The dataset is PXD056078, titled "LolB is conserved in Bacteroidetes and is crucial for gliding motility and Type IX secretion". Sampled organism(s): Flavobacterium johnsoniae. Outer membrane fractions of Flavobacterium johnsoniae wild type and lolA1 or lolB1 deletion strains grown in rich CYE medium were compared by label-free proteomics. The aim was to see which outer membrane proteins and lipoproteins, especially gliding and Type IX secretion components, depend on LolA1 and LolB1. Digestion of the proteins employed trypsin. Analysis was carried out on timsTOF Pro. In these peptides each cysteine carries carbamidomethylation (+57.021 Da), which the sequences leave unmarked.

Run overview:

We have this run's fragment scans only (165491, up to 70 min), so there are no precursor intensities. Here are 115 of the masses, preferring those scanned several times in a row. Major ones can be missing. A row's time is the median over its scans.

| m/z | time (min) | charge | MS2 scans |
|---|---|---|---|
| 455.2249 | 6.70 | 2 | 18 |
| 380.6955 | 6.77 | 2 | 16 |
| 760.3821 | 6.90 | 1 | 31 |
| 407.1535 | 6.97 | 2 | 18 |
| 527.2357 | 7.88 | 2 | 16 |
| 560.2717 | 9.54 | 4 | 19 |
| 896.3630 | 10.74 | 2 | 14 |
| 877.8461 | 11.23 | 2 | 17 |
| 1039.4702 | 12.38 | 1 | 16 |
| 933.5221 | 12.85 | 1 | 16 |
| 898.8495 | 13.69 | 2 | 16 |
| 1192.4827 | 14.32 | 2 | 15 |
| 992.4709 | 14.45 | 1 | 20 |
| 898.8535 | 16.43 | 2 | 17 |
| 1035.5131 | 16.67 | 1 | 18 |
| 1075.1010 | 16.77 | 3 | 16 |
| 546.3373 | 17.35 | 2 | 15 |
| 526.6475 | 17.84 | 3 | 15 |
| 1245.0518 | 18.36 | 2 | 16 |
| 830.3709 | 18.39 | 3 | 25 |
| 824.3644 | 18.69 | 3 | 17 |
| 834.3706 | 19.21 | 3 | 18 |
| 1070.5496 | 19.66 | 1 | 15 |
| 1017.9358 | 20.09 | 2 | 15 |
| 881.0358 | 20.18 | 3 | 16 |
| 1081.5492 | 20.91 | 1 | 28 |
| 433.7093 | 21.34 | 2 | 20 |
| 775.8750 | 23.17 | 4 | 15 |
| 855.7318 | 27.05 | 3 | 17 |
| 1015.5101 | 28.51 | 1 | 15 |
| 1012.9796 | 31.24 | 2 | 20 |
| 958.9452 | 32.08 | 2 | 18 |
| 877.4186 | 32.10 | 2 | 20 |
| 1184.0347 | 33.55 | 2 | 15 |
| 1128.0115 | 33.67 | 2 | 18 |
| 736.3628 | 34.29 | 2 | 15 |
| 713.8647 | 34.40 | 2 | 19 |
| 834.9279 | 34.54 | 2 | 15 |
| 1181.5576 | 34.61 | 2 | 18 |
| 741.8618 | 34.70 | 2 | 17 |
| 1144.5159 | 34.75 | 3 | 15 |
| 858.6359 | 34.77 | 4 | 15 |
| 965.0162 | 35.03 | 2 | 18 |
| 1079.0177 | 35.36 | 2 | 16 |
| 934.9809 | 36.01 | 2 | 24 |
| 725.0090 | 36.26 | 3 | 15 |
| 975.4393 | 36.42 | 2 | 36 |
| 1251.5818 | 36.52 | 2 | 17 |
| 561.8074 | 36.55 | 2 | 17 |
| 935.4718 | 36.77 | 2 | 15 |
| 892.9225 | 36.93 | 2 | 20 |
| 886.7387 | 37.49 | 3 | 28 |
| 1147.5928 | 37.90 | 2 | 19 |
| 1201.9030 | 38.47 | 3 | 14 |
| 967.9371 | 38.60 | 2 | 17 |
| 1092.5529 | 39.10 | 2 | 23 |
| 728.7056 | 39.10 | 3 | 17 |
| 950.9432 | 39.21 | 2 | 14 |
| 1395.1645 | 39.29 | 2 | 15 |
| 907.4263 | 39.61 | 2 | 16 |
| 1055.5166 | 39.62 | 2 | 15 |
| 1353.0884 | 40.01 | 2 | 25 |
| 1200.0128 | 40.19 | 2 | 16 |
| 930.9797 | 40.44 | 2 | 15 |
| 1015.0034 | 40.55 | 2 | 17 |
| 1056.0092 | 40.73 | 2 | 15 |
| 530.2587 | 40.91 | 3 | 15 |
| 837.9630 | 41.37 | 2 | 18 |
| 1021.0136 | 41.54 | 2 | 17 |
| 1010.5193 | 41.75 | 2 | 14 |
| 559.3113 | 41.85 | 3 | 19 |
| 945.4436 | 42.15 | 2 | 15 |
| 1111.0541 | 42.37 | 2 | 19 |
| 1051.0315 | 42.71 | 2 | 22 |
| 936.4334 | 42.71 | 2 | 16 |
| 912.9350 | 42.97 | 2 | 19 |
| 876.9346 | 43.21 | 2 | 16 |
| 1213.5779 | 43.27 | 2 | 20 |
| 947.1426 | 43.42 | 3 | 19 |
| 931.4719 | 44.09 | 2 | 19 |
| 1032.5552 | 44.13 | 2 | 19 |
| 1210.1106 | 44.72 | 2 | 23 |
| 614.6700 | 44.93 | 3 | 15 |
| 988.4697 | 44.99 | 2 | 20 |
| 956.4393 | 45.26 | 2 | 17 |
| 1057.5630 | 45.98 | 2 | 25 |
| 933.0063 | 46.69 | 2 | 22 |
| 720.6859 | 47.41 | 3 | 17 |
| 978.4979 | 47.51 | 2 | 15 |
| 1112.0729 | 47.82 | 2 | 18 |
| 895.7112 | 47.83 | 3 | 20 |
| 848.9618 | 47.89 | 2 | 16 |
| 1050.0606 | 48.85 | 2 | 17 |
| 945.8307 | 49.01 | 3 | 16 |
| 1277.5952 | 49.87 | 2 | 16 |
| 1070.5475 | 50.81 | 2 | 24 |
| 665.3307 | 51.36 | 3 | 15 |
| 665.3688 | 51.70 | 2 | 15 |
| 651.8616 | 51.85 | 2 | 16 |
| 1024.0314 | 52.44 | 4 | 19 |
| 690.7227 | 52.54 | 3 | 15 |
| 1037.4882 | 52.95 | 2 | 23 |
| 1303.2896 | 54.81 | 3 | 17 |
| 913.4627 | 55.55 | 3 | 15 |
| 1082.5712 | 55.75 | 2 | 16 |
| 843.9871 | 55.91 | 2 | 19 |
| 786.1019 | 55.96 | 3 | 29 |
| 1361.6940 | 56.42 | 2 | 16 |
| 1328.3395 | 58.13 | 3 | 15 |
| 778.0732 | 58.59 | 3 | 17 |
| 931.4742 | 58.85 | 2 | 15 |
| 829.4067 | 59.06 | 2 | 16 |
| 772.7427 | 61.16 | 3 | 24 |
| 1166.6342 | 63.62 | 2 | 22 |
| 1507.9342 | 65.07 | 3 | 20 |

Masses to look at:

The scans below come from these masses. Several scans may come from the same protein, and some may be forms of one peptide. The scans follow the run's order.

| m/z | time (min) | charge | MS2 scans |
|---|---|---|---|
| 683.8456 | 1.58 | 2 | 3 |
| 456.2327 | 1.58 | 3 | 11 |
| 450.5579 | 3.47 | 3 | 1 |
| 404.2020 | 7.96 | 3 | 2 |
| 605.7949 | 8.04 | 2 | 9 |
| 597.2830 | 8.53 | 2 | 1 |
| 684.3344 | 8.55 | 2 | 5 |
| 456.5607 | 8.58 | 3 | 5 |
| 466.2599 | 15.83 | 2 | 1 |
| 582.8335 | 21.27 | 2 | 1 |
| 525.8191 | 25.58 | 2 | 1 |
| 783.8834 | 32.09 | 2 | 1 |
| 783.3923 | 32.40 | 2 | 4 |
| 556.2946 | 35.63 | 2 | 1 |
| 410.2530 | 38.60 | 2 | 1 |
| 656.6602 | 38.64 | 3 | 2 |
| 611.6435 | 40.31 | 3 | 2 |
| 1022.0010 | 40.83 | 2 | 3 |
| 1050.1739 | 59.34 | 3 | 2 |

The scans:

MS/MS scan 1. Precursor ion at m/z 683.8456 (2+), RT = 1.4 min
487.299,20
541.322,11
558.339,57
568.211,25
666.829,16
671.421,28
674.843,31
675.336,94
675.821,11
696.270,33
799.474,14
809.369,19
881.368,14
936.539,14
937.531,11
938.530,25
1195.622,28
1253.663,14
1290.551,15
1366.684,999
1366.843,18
First choice: NGGSDHQIAPSKR - 99%
Source protein: Putative aminopeptidase FrvX (SAMN05444388_1213, A0A1M5VX48)
Assigned peaks:
* 487.299 = y4
* 558.339 = y5
* 568.211 = b6
* 671.421 = y6
* 674.843 = parent-H2O++
* 675.336 = parent-NH3++
* 696.270 = b7
* 799.474 = y7
* 936.539 = y8
* 1195.622 = y11
* 1366.684 = parent

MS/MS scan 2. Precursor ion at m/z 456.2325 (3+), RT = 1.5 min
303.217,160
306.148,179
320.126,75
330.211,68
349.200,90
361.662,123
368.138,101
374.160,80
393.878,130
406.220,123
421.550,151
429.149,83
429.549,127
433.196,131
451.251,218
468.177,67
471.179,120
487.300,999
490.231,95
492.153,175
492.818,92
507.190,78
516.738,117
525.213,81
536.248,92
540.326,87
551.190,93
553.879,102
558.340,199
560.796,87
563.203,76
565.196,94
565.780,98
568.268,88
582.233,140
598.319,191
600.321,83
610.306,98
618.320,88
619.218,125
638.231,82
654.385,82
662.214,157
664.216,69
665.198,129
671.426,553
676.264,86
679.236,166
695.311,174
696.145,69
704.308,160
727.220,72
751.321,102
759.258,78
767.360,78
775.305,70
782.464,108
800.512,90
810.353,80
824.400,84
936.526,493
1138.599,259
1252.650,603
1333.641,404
The same neutral mass as scan 1, in a different charge state and at about the same time. The peaks in common include scan 1's y4, y5 and y6.
First choice: NGGSDHQIAPSKR - 99%
Source protein: Putative aminopeptidase FrvX (SAMN05444388_1213, A0A1M5VX48)
Assigned peaks:
* 303.217 = y2
* 487.300 = y4
* 540.326 = y5-H2O
* 551.190 = b6-NH3
* 558.340 = y5
* 560.796 = y10-H2O++
* 598.319 = y11++
* 618.320 = y12-NH3++
* 671.426 = y6
* 782.464 = y7-NH3
* 1138.599 = y10
* 1252.650 = y12

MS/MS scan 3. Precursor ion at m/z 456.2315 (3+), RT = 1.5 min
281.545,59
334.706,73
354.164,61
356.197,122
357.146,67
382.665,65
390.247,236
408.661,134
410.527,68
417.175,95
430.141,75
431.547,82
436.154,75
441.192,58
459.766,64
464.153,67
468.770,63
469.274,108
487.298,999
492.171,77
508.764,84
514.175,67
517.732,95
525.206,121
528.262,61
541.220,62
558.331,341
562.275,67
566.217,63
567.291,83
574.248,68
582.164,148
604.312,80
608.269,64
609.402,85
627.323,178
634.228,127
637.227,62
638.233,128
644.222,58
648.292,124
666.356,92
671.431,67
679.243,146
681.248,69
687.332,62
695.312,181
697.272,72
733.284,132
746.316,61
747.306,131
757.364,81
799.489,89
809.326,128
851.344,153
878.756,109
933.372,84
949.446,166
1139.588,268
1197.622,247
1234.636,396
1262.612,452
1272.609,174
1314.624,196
The same precursor as scan 2 and at about the same time. The peaks in common include scan 2's y4, y5 and y6.
First choice: NGGSDHQIAPSKR - 99%
Source protein: Putative aminopeptidase FrvX (SAMN05444388_1213, A0A1M5VX48)
Assigned peaks:
* 390.247 = y3
* 459.766 = y8-H2O++
* 468.770 = y8++
* 487.298 = y4
* 558.331 = y5
* 671.431 = y6
* 679.243 = b7-NH3
* 799.489 = y7
* 1234.636 = y12-H2O

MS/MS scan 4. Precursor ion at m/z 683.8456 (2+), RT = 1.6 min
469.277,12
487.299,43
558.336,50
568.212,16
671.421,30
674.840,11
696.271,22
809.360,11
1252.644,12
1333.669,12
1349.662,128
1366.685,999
The same precursor as scan 1 and at about the same time. Shared peaks include scan 1's b6, b7, y4, y5 and y6.
First choice: NGGSDHQIAPSKR - 90%
Source protein: Putative aminopeptidase FrvX (SAMN05444388_1213, A0A1M5VX48)
Assigned peaks:
* 487.299 = y4
* 558.336 = y5
* 568.212 = b6
* 671.421 = y6
* 674.840 = parent-H2O++
* 696.271 = b7
* 809.360 = b8
* 1252.644 = y12
* 1366.685 = parent

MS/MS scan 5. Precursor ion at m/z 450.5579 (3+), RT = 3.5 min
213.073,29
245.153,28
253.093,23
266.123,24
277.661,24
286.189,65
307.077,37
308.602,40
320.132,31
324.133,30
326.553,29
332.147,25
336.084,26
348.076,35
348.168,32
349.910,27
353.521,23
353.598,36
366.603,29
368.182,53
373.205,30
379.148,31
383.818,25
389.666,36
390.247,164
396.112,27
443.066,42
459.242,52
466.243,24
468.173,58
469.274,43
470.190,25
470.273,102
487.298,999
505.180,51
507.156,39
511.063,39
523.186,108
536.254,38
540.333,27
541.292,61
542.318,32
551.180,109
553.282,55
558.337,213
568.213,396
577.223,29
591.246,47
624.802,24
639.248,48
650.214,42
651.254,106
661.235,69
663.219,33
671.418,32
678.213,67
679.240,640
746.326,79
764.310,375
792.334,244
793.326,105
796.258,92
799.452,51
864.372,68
First choice: N[Ammonia-loss]GGSDHQIAPSKR - 30%; else none of these - 70%
Source protein: Putative aminopeptidase FrvX (SAMN05444388_1213, A0A1M5VX48), if the peptide is right
Assigned peaks:
* 253.093 = internal-DH
* 266.123 = internal-HQ
* 286.189 = y2-NH3
* 390.247 = y3
* 396.112 = b5-H2O
* 470.273 = y4-NH3
* 487.298 = y4
* 523.186 = a6
* 540.333 = y5-H2O
* 551.180 = b6
* 558.337 = y5
* 661.235 = b7-H2O
* 671.418 = y6
* 679.240 = b7
* 792.334 = b8

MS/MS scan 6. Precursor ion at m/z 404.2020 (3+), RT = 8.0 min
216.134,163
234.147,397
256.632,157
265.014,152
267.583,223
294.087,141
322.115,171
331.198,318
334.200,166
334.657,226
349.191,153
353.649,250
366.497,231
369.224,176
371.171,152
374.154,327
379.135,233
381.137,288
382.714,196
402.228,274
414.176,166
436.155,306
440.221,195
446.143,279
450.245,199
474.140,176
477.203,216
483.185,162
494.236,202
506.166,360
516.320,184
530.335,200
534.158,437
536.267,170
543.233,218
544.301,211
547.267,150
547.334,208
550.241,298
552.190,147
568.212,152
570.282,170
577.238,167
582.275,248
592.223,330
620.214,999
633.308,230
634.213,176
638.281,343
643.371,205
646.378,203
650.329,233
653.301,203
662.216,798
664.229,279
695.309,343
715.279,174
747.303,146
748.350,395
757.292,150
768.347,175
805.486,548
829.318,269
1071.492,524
Compared with scan 1, the neutral mass is about 156.09 Da lighter. The peaks in common include scan 1's b6. Moved by the same mass: scan 1's y4 to 331.198 (y3 here), y7 to 643.371 (y6 here).
First choice: NGGSDHQIAPSK - 90%
Source protein: Putative aminopeptidase FrvX (SAMN05444388_1213, A0A1M5VX48)
Assigned peaks:
* 216.134 = y2-H2O
* 234.147 = y2
* 331.198 = y3
* 402.228 = y4
* 568.212 = b6
* 643.371 = y6

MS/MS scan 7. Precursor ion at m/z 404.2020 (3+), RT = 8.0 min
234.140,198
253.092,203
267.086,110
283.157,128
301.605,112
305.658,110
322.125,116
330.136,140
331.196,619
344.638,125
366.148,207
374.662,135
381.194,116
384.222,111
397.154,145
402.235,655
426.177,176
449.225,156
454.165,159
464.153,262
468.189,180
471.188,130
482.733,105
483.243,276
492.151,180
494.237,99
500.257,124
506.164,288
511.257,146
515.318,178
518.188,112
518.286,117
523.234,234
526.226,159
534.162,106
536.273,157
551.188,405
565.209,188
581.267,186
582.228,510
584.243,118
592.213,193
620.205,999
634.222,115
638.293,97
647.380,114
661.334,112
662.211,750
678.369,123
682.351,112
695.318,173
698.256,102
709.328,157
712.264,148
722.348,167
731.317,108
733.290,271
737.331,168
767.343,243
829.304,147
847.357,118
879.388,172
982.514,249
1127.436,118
First choice: NGGSDHQIAPSK - 90%
Source protein: Putative aminopeptidase FrvX (SAMN05444388_1213, A0A1M5VX48)
Assigned peaks:
* 331.196 = y3
* 384.222 = y4-H2O
* 402.235 = y4
* 483.243 = y9-NH3++
* 494.237 = internal-DHQI
* 511.257 = y10-H2O++
* 515.318 = y5
* 551.188 = b6-NH3
* 982.514 = y9

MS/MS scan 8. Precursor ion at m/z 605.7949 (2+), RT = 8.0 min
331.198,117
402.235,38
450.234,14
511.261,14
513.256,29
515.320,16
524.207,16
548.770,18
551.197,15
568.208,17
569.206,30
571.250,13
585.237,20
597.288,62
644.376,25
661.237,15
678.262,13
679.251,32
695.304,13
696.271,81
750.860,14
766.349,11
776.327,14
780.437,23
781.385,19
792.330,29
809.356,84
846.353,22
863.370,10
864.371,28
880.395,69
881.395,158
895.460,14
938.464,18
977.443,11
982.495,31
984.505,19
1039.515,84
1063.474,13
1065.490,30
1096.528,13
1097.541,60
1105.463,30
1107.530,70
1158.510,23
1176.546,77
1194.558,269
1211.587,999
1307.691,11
Same neutral mass as scan 6, at another charge and at about the same time. The peaks in common include that scan's b6, y3 and y4.
First choice: NGGSDHQIAPSK - 99%
Source protein: Putative aminopeptidase FrvX (SAMN05444388_1213, A0A1M5VX48)
Assigned peaks:
* 331.198 = y3
* 402.235 = y4
* 511.261 = y10-H2O++
* 515.320 = y5
* 548.770 = y11++
* 568.208 = b6
* 597.288 = parent-NH3++
* 678.262 = b7-H2O
* 679.251 = b7-NH3
* 696.271 = b7
* 780.437 = y7
* 792.330 = b8-NH3
* 809.356 = b8
* 863.370 = b9-NH3
* 880.395 = b9
* 895.460 = y8
* 977.443 = b10
* 982.495 = y9
* 1039.515 = y10
* 1096.528 = y11

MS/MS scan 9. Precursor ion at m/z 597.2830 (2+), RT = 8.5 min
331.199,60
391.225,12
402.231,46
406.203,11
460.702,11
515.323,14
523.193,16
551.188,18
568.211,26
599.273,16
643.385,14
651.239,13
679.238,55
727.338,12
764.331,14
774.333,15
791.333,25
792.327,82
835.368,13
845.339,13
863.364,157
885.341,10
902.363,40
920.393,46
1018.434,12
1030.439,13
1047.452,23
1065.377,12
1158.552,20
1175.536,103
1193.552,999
First choice: N[Ammonia-loss]GGSDHQIAPSK - 25%; else NGGSDHQ[Ammonia-loss]IAPSK - 15%; else none of these - 60%
Source protein: Putative aminopeptidase FrvX (SAMN05444388_1213, A0A1M5VX48), if the peptide is right
Assigned peaks (best match):
* 331.199 = y3
* 402.231 = y4
* 515.323 = y5
* 523.193 = a6
* 551.188 = b6
* 643.385 = y6
* 679.238 = b7
* 764.331 = a8
* 792.327 = b8
* 835.368 = a9
* 845.339 = b9-H2O
* 863.364 = b9
* 1030.439 = b11-NH3
* 1047.452 = b11
* 1193.552 = parent

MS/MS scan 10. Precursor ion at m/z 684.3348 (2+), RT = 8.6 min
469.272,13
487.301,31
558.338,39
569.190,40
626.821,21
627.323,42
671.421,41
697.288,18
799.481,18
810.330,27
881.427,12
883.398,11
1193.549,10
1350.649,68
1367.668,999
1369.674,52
Compared with scan 1, the neutral mass is about 0.98 Da heavier. Recurring here: that scan's y4, y5, y6 and y7. Shifted by that mass: scan 1's b6 to 569.190.
First choice: N[Deamidated]GGSDHQIAPSKR - 90%
Source protein: Putative aminopeptidase FrvX (SAMN05444388_1213, A0A1M5VX48)
Assigned peaks:
* 487.301 = y4
* 558.338 = y5
* 569.190 = b6
* 626.821 = y12++
* 671.421 = y6
* 799.481 = y7
* 810.330 = b8
* 1193.549 = b12
* 1367.668 = parent

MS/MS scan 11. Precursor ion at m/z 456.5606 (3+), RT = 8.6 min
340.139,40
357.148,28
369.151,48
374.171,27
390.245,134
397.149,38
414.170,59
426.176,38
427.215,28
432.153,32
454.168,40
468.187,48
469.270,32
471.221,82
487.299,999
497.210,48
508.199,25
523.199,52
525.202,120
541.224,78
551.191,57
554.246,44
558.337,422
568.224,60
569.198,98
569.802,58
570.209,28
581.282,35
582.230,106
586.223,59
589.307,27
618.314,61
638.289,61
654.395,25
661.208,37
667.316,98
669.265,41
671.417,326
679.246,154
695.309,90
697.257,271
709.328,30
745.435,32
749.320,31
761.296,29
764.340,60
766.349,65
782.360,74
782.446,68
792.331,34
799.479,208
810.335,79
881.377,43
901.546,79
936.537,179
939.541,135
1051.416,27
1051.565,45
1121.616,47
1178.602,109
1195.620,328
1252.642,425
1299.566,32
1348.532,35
Same neutral mass as scan 10, in a different charge state and at about the same time. Shared peaks include that scan's b6, b8, y4, y5, y6 and y7.
First choice: N[Deamidated]GGSDHQIAPSKR - 98%
Source protein: Putative aminopeptidase FrvX (SAMN05444388_1213, A0A1M5VX48)
Assigned peaks:
* 390.245 = y3
* 397.149 = internal-GSDH
* 468.187 = internal-SDHQ
* 487.299 = y4
* 551.191 = b6-H2O
* 558.337 = y5
* 569.198 = b6
* 569.802 = y10++
* 589.307 = y11-H2O++
* 618.314 = y12-NH3++
* 654.395 = y6-NH3
* 671.417 = y6
* 679.246 = b7-H2O
* 697.257 = b7
* 782.446 = y7-NH3
* 792.331 = b8-H2O
* 799.479 = y7
* 810.335 = b8
* 881.377 = b9
* 936.537 = y8
* 1051.565 = y9
* 1178.602 = y11-NH3
* 1195.620 = y11
* 1252.642 = y12

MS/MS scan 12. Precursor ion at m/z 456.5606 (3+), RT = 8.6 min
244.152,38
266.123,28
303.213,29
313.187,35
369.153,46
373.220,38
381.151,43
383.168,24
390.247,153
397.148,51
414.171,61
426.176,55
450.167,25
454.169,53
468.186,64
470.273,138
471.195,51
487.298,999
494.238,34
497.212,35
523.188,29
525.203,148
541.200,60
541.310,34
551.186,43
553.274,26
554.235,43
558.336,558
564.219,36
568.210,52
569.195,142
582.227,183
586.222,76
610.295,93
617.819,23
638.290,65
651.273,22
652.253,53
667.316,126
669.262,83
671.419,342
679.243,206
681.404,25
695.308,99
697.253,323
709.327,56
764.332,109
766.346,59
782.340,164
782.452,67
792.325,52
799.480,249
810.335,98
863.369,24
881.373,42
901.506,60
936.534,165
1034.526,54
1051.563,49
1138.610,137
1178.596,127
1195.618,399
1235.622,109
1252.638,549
The same precursor as scan 11 and at about the same time. Recurring here: that scan's y4, y5, y6, y7, y8, y9, y11 and y12.
First choice: N[Deamidated]GGSDHQIAPSKR - 98%
Source protein: Putative aminopeptidase FrvX (SAMN05444388_1213, A0A1M5VX48)
Assigned peaks:
* 244.152 = y4++
* 266.123 = internal-HQ
* 303.213 = y2
* 313.187 = internal-QIA
* 373.220 = y3-NH3
* 381.151 = internal-DHQ
* 390.247 = y3
* 397.148 = internal-GSDH
* 468.186 = internal-SDHQ
* 470.273 = y4-NH3
* 487.298 = y4
* 494.238 = internal-DHQI
* 541.200 = a6
* 541.310 = y5-NH3
* 551.186 = b6-H2O
* 558.336 = y5
* 569.195 = b6
* 617.819 = y12-H2O++
* 669.262 = a7
* 671.419 = y6
* 679.243 = b7-H2O
* 697.253 = b7
* 782.340 = a8
* 782.452 = y7-NH3
* 792.325 = b8-H2O
* 799.480 = y7
* 810.335 = b8
* 863.369 = b9-H2O
* 881.373 = b9
* 936.534 = y8
* 1051.563 = y9
* 1178.596 = y11-NH3
* 1195.618 = y11
* 1235.622 = y12-NH3
* 1252.638 = y12

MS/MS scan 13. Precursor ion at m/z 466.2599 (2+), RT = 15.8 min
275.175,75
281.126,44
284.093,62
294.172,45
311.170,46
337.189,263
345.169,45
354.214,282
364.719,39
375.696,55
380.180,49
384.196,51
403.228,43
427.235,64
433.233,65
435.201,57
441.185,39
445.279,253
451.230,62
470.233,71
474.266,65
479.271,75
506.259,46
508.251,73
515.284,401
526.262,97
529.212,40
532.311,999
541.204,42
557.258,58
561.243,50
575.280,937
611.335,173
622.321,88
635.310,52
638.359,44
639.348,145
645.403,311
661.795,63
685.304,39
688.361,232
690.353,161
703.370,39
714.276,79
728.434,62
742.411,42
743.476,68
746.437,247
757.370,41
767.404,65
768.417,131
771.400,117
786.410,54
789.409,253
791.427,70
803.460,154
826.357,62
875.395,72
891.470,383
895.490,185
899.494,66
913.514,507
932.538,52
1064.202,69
First choice: QGTISGLQK - 90%
Source protein: Haloacid dehalogenase (BKM63_01355, A0A1J7CQU2)
Assigned peaks:
* 275.175 = y2
* 364.719 = y7-H2O++
* 445.279 = y4
* 470.233 = b5-NH3
* 515.284 = y5-NH3
* 526.262 = b6-H2O
* 532.311 = y5
* 639.348 = b7-H2O
* 645.403 = y6
* 728.434 = y7-H2O
* 746.437 = y7
* 767.404 = b8-H2O
* 803.460 = y8

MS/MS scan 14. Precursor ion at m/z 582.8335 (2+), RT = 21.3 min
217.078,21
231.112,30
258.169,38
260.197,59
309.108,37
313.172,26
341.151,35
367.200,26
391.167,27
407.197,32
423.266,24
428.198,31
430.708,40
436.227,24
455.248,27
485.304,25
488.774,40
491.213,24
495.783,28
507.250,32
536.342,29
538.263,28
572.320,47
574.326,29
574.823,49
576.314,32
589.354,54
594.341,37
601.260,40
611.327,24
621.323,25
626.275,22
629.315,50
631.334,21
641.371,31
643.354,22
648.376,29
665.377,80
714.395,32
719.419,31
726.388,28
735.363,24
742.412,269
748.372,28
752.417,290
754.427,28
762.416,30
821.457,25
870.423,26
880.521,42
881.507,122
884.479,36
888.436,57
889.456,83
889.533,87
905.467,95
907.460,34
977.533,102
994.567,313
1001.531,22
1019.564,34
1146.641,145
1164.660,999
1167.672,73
First choice: GINKSEIYIK - 99%
Source protein: Uncharacterized protein (Fjoh_3455, A5FE98)
Assigned peaks:
* 260.197 = y2
* 423.266 = y3
* 488.774 = y8-H2O++
* 536.342 = y4
* 574.326 = parent-NH3++
* 629.315 = b6
* 665.377 = y5
* 742.412 = b7
* 752.417 = y6
* 880.521 = y7
* 888.436 = b8-NH3
* 905.467 = b8
* 977.533 = y8-NH3
* 994.567 = y8
* 1001.531 = b9-NH3
* 1164.660 = parent

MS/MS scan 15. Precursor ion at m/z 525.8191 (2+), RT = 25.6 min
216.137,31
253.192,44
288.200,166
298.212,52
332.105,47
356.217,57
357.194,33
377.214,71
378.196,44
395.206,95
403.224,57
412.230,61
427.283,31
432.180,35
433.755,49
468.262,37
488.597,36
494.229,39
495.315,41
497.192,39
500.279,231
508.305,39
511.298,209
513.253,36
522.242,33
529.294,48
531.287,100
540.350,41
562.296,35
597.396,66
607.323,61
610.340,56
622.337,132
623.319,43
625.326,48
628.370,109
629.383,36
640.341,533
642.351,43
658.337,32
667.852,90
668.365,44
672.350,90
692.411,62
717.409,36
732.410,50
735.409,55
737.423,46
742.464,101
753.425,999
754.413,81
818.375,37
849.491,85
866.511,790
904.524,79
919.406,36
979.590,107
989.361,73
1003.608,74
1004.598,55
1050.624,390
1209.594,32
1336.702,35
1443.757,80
First choice: AILLEVQHK - 99%
Source protein: Uncharacterized protein (Fjoh_3455, A5FE98)
Assigned peaks:
* 298.212 = b3
* 356.217 = internal-LLE
* 377.214 = y6++
* 395.206 = y3-NH3
* 412.230 = y3
* 433.755 = y7++
* 511.298 = y4
* 623.319 = y5-NH3
* 640.341 = y5
* 735.409 = y6-H2O
* 753.425 = y6
* 866.511 = y7
* 904.524 = b8
* 979.590 = y8
* 1050.624 = parent

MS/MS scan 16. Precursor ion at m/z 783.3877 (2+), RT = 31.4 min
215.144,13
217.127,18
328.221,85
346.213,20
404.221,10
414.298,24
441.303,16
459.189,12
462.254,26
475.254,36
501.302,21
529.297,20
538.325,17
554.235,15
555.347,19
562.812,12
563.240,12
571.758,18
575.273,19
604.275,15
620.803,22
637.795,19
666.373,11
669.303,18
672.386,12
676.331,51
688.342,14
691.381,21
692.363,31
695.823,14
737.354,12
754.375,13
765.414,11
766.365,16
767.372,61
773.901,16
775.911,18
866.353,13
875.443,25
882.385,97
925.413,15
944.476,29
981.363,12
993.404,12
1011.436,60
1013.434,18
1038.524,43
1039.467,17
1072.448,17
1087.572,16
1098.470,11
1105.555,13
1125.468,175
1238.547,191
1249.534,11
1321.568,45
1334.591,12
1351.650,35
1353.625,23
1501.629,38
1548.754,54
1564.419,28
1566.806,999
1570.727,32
First choice: TLILNEDYEEAQK - 99%
Source protein: Uncharacterized protein (Fjoh_3455, A5FE98)
Assigned peaks:
* 328.221 = b3
* 346.213 = y3
* 441.303 = b4
* 475.254 = y4
* 538.325 = b5-NH3
* 554.235 = y9-H2O++
* 555.347 = b5
* 563.240 = y9++
* 666.373 = b6-H2O
* 676.331 = y11++
* 767.372 = y6
* 882.385 = y7
* 944.476 = b8-H2O
* 993.404 = y8-H2O
* 1011.436 = y8
* 1125.468 = y9
* 1238.547 = y10
* 1334.591 = y11-NH3
* 1351.650 = y11
Another precursor seems to contribute: KAESLYNALDESVK (2+), giving y4 462.254, b5 529.297, b6 692.363, b10 1105.555

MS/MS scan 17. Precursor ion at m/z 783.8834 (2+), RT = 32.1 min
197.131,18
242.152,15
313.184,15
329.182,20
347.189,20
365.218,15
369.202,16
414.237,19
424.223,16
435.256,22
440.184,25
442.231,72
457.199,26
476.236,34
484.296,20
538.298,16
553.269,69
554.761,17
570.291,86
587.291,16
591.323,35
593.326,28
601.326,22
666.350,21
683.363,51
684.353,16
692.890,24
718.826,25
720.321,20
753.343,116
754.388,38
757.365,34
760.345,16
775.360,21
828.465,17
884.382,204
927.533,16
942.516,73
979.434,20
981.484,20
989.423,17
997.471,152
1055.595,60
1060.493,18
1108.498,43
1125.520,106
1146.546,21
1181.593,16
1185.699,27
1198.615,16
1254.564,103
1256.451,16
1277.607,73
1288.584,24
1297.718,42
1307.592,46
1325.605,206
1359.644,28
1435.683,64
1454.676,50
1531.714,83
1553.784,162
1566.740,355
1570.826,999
First choice: IQAEQLMNYEEAK - 99%
Source protein: Uncharacterized protein (Fjoh_3455, A5FE98)
Assigned peaks:
* 242.152 = b2
* 313.184 = b3
* 329.182 = y3-H2O
* 347.189 = y3
* 414.237 = a4
* 424.223 = b4-H2O
* 442.231 = b4
* 476.236 = y4
* 553.269 = b5-NH3
* 554.761 = y9-NH3++
* 570.291 = b5
* 666.350 = b6-NH3
* 683.363 = b6
* 718.826 = y12-NH3++
* 753.343 = y6
* 775.360 = parent-NH3++
* 884.382 = y7
* 997.471 = y8
* 1108.498 = y9-NH3
* 1125.520 = y9
* 1254.564 = y10
* 1307.592 = y11-H2O
* 1325.605 = y11
* 1566.740 = parent

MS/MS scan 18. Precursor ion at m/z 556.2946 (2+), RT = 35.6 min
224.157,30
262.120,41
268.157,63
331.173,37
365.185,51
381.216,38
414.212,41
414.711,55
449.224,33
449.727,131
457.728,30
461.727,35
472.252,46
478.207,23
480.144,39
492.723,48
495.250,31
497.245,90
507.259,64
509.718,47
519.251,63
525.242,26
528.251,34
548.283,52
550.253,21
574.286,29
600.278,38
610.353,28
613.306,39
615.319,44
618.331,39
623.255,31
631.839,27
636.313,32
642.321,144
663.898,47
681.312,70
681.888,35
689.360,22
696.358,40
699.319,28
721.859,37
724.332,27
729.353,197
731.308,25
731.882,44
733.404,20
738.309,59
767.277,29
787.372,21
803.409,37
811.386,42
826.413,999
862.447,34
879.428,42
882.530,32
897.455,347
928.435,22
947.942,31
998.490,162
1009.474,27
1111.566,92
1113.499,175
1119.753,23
First choice: ITAPSFNFSK - 99%
Source protein: H+-transporting two-sector ATPase, delta/epsilon subunit (atpC, A5FLS0)
Assigned peaks:
* 262.120 = internal-FN
* 365.185 = y6++
* 381.216 = y3
* 449.224 = y8++
* 495.250 = y4
* 642.321 = y5
* 729.353 = y6
* 826.413 = y7
* 879.428 = y8-H2O
* 897.455 = y8
* 998.490 = y9
* 1111.566 = parent

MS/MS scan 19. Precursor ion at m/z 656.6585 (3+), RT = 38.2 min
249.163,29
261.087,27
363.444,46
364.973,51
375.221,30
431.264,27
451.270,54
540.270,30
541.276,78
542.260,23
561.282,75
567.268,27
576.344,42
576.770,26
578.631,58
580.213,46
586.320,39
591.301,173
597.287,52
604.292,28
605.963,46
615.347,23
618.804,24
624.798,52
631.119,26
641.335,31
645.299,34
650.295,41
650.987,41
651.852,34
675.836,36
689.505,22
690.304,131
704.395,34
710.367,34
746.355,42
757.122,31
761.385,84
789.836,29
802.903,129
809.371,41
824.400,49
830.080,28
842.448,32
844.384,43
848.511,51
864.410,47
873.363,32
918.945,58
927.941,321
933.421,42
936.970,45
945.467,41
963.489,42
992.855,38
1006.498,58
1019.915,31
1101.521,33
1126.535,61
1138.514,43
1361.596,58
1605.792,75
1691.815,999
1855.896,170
First choice: LYSILHDYDSGISEVEK - 99%
Source protein: Uncharacterized protein (Fjoh_3455, A5FE98)
Assigned peaks:
* 249.163 = a2
* 375.221 = y3
* 451.270 = internal-SILH
* 591.301 = y5
* 604.292 = b10++
* 650.987 = parent-NH3+++
* 704.395 = y6
* 746.355 = y13++
* 802.903 = y14++
* 842.448 = b7
* 918.945 = y16-H2O++
* 927.941 = y16++
* 945.467 = y9-H2O
* 1126.535 = y10
* 1361.596 = y12-NH3
* 1691.815 = y15

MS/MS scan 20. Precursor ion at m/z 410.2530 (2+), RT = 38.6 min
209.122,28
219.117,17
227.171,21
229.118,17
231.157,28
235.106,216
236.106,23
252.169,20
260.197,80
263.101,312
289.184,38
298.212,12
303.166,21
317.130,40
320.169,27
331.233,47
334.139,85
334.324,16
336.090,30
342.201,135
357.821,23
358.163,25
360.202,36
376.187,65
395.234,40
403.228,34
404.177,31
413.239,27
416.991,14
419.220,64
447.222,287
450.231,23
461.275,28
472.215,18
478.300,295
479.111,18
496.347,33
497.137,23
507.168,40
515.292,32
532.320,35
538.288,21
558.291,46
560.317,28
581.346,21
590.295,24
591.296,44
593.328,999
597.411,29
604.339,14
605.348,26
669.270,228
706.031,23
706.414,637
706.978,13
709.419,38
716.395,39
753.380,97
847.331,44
First choice: LIDFALK - 99%
Source protein: Uncharacterized protein (Fjoh_3455, A5FE98)
Assigned peaks:
* 227.171 = b2
* 229.118 = internal-ID
* 235.106 = internal-DF-CO
* 260.197 = y2
* 263.101 = internal-DF
* 331.233 = y3
* 334.139 = internal-DFA
* 342.201 = b3
* 376.187 = internal-IDF
* 447.222 = internal-IDFA
* 461.275 = y4-NH3
* 478.300 = y4
* 560.317 = b5
* 593.328 = y5
* 706.414 = y6

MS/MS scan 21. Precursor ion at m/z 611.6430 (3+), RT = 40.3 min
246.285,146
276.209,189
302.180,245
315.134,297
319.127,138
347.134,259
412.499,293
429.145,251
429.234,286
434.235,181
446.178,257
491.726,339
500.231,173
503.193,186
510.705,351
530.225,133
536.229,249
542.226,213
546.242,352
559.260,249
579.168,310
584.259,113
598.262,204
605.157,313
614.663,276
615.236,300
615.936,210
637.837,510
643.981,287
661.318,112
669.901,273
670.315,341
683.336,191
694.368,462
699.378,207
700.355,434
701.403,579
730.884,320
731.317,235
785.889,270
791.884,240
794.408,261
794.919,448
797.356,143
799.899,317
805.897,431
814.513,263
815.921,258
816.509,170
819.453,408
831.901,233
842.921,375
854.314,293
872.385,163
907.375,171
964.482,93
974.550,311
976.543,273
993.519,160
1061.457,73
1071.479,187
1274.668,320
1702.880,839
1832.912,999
First choice: MNEAIWNCLPESLKK - 90%
Source protein: LysR family transcriptional regulator, hydrogen peroxide-inducible genes activator (SAMN05444388_1125, A0A1M5TQW8)
Assigned peaks:
* 315.134 = internal-NEA
* 347.134 = a3
* 429.145 = b4-NH3
* 446.178 = b4
* 542.226 = b5-NH3
* 559.260 = b5
* 637.837 = y10++
* 694.368 = y11++
* 785.889 = y13-NH3++
* 794.408 = y13++
* 814.513 = y7
* 842.921 = y14-NH3++
* 974.550 = y8
* 1274.668 = y10
* 1832.912 = parent

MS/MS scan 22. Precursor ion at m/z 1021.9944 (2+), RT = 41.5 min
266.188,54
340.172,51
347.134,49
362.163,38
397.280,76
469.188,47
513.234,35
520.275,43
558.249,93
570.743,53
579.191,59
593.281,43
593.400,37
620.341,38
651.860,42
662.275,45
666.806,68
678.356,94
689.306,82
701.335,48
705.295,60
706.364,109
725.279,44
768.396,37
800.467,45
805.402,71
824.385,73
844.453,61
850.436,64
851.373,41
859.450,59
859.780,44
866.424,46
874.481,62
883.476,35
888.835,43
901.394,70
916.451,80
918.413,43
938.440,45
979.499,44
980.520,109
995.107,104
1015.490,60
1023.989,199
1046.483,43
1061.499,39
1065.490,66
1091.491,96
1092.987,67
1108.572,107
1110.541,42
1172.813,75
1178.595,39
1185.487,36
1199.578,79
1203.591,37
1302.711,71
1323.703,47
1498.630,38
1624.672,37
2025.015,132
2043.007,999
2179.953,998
First choice: VNDQTYTLEITSGTIEMK - 90%
Source protein: H+-transporting two-sector ATPase, delta/epsilon subunit (atpC, A5FLS0)
Assigned peaks:
* 520.275 = y4
* 558.249 = b5
* 678.356 = y6
* 866.424 = y8
* 918.413 = b8-NH3
* 979.499 = y9
* 1046.483 = b9-H2O
* 1108.572 = y10

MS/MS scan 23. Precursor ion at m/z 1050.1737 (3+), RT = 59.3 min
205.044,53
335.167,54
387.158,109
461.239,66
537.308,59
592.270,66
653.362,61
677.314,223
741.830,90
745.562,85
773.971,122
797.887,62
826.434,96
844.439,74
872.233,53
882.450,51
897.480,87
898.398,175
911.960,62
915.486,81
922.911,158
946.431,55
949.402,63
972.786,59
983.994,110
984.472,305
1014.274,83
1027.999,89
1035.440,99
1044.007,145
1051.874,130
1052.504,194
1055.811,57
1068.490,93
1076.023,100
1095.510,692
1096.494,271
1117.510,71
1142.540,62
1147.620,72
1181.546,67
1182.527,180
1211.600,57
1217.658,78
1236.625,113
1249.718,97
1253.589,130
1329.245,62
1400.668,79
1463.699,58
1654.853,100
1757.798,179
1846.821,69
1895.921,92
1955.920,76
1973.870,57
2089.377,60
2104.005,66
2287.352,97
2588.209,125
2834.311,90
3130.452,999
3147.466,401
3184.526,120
First choice: SILNDTSIAFLESYLNNASPTGYESEGQK - 90%
Source protein: Putative aminopeptidase FrvX (SAMN05444388_1213, A0A1M5VX48)
Assigned peaks:
* 461.239 = y4
* 677.314 = y6
* 826.434 = b8-H2O
* 844.439 = b8
* 897.480 = b9-H2O
* 915.486 = b9
* 922.911 = y17++
* 1095.510 = y10
* 1117.510 = y20++
* 1182.527 = y11
* 1253.589 = y12
* 1757.798 = y16
* 1895.921 = b17
* 1973.870 = y18
* 2588.209 = y24-H2O

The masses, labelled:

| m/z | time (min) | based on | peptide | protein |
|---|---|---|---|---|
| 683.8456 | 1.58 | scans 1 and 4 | NGGSDHQIAPSKR | Putative aminopeptidase FrvX (A0A1M5VX48) |
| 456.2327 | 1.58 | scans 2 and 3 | NGGSDHQIAPSKR | Putative aminopeptidase FrvX (A0A1M5VX48) |
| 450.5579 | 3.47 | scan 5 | N[Ammonia-loss]GGSDHQIAPSKR (only a guess) | Putative aminopeptidase FrvX (A0A1M5VX48), if the peptide is right |
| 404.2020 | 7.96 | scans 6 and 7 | NGGSDHQIAPSK | Putative aminopeptidase FrvX (A0A1M5VX48) |
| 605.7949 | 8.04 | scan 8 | NGGSDHQIAPSK | Putative aminopeptidase FrvX (A0A1M5VX48) |
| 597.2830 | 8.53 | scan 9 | N[Ammonia-loss]GGSDHQIAPSK (only a guess) | Putative aminopeptidase FrvX (A0A1M5VX48), if the peptide is right |
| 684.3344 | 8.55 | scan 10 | N[Deamidated]GGSDHQIAPSKR | Putative aminopeptidase FrvX (A0A1M5VX48) |
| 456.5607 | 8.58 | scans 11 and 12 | N[Deamidated]GGSDHQIAPSKR | Putative aminopeptidase FrvX (A0A1M5VX48) |
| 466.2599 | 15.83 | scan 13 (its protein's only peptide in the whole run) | QGTISGLQK | Haloacid dehalogenase (A0A1J7CQU2) (rests on one peptide) |
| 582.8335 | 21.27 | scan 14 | GINKSEIYIK | Uncharacterized protein (A5FE98) |
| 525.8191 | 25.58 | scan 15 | AILLEVQHK | Uncharacterized protein (A5FE98) |
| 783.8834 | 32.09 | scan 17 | IQAEQLMNYEEAK | Uncharacterized protein (A5FE98) |
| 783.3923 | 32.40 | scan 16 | TLILNEDYEEAQK | Uncharacterized protein (A5FE98) |
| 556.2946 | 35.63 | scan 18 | ITAPSFNFSK | atpC |
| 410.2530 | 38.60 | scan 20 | LIDFALK | Uncharacterized protein (A5FE98) |
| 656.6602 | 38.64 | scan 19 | LYSILHDYDSGISEVEK | Uncharacterized protein (A5FE98) |
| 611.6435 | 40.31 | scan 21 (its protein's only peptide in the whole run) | MNEAIWNCLPESLKK | LysR family transcriptional regulator, hydrogen peroxide-inducible genes activator (A0A1M5TQW8) (rests on one peptide) |
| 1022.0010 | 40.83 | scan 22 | VNDQTYTLEITSGTIEMK | atpC |
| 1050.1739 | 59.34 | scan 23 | SILNDTSIAFLESYLNNASPTGYESEGQK | Putative aminopeptidase FrvX (A0A1M5VX48) |

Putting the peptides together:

- Scans 1, 2, 3, 4, 6, 7, 8, 10, 11, 12 and 23: 3 peptides of Putative aminopeptidase FrvX (SAMN05444388_1213, A0A1M5VX48). These scans cover residues 5-33 and 93-105 of its 362 residues. Scans 5 and 9 may belong here too.
- Scans 14, 15, 16, 17, 19 and 20: 6 peptides of Uncharacterized protein (Fjoh_3455, A5FE98). These scans cover residues 46-58, 81-100, 103-112, 114-122 and 135-151 of its 177 residues.
- Scans 18 and 22: 2 peptides of H+-transporting two-sector ATPase, delta/epsilon subunit (atpC, A5FLS0). These scans cover residues 49-58 and 67-84 of its 93 residues.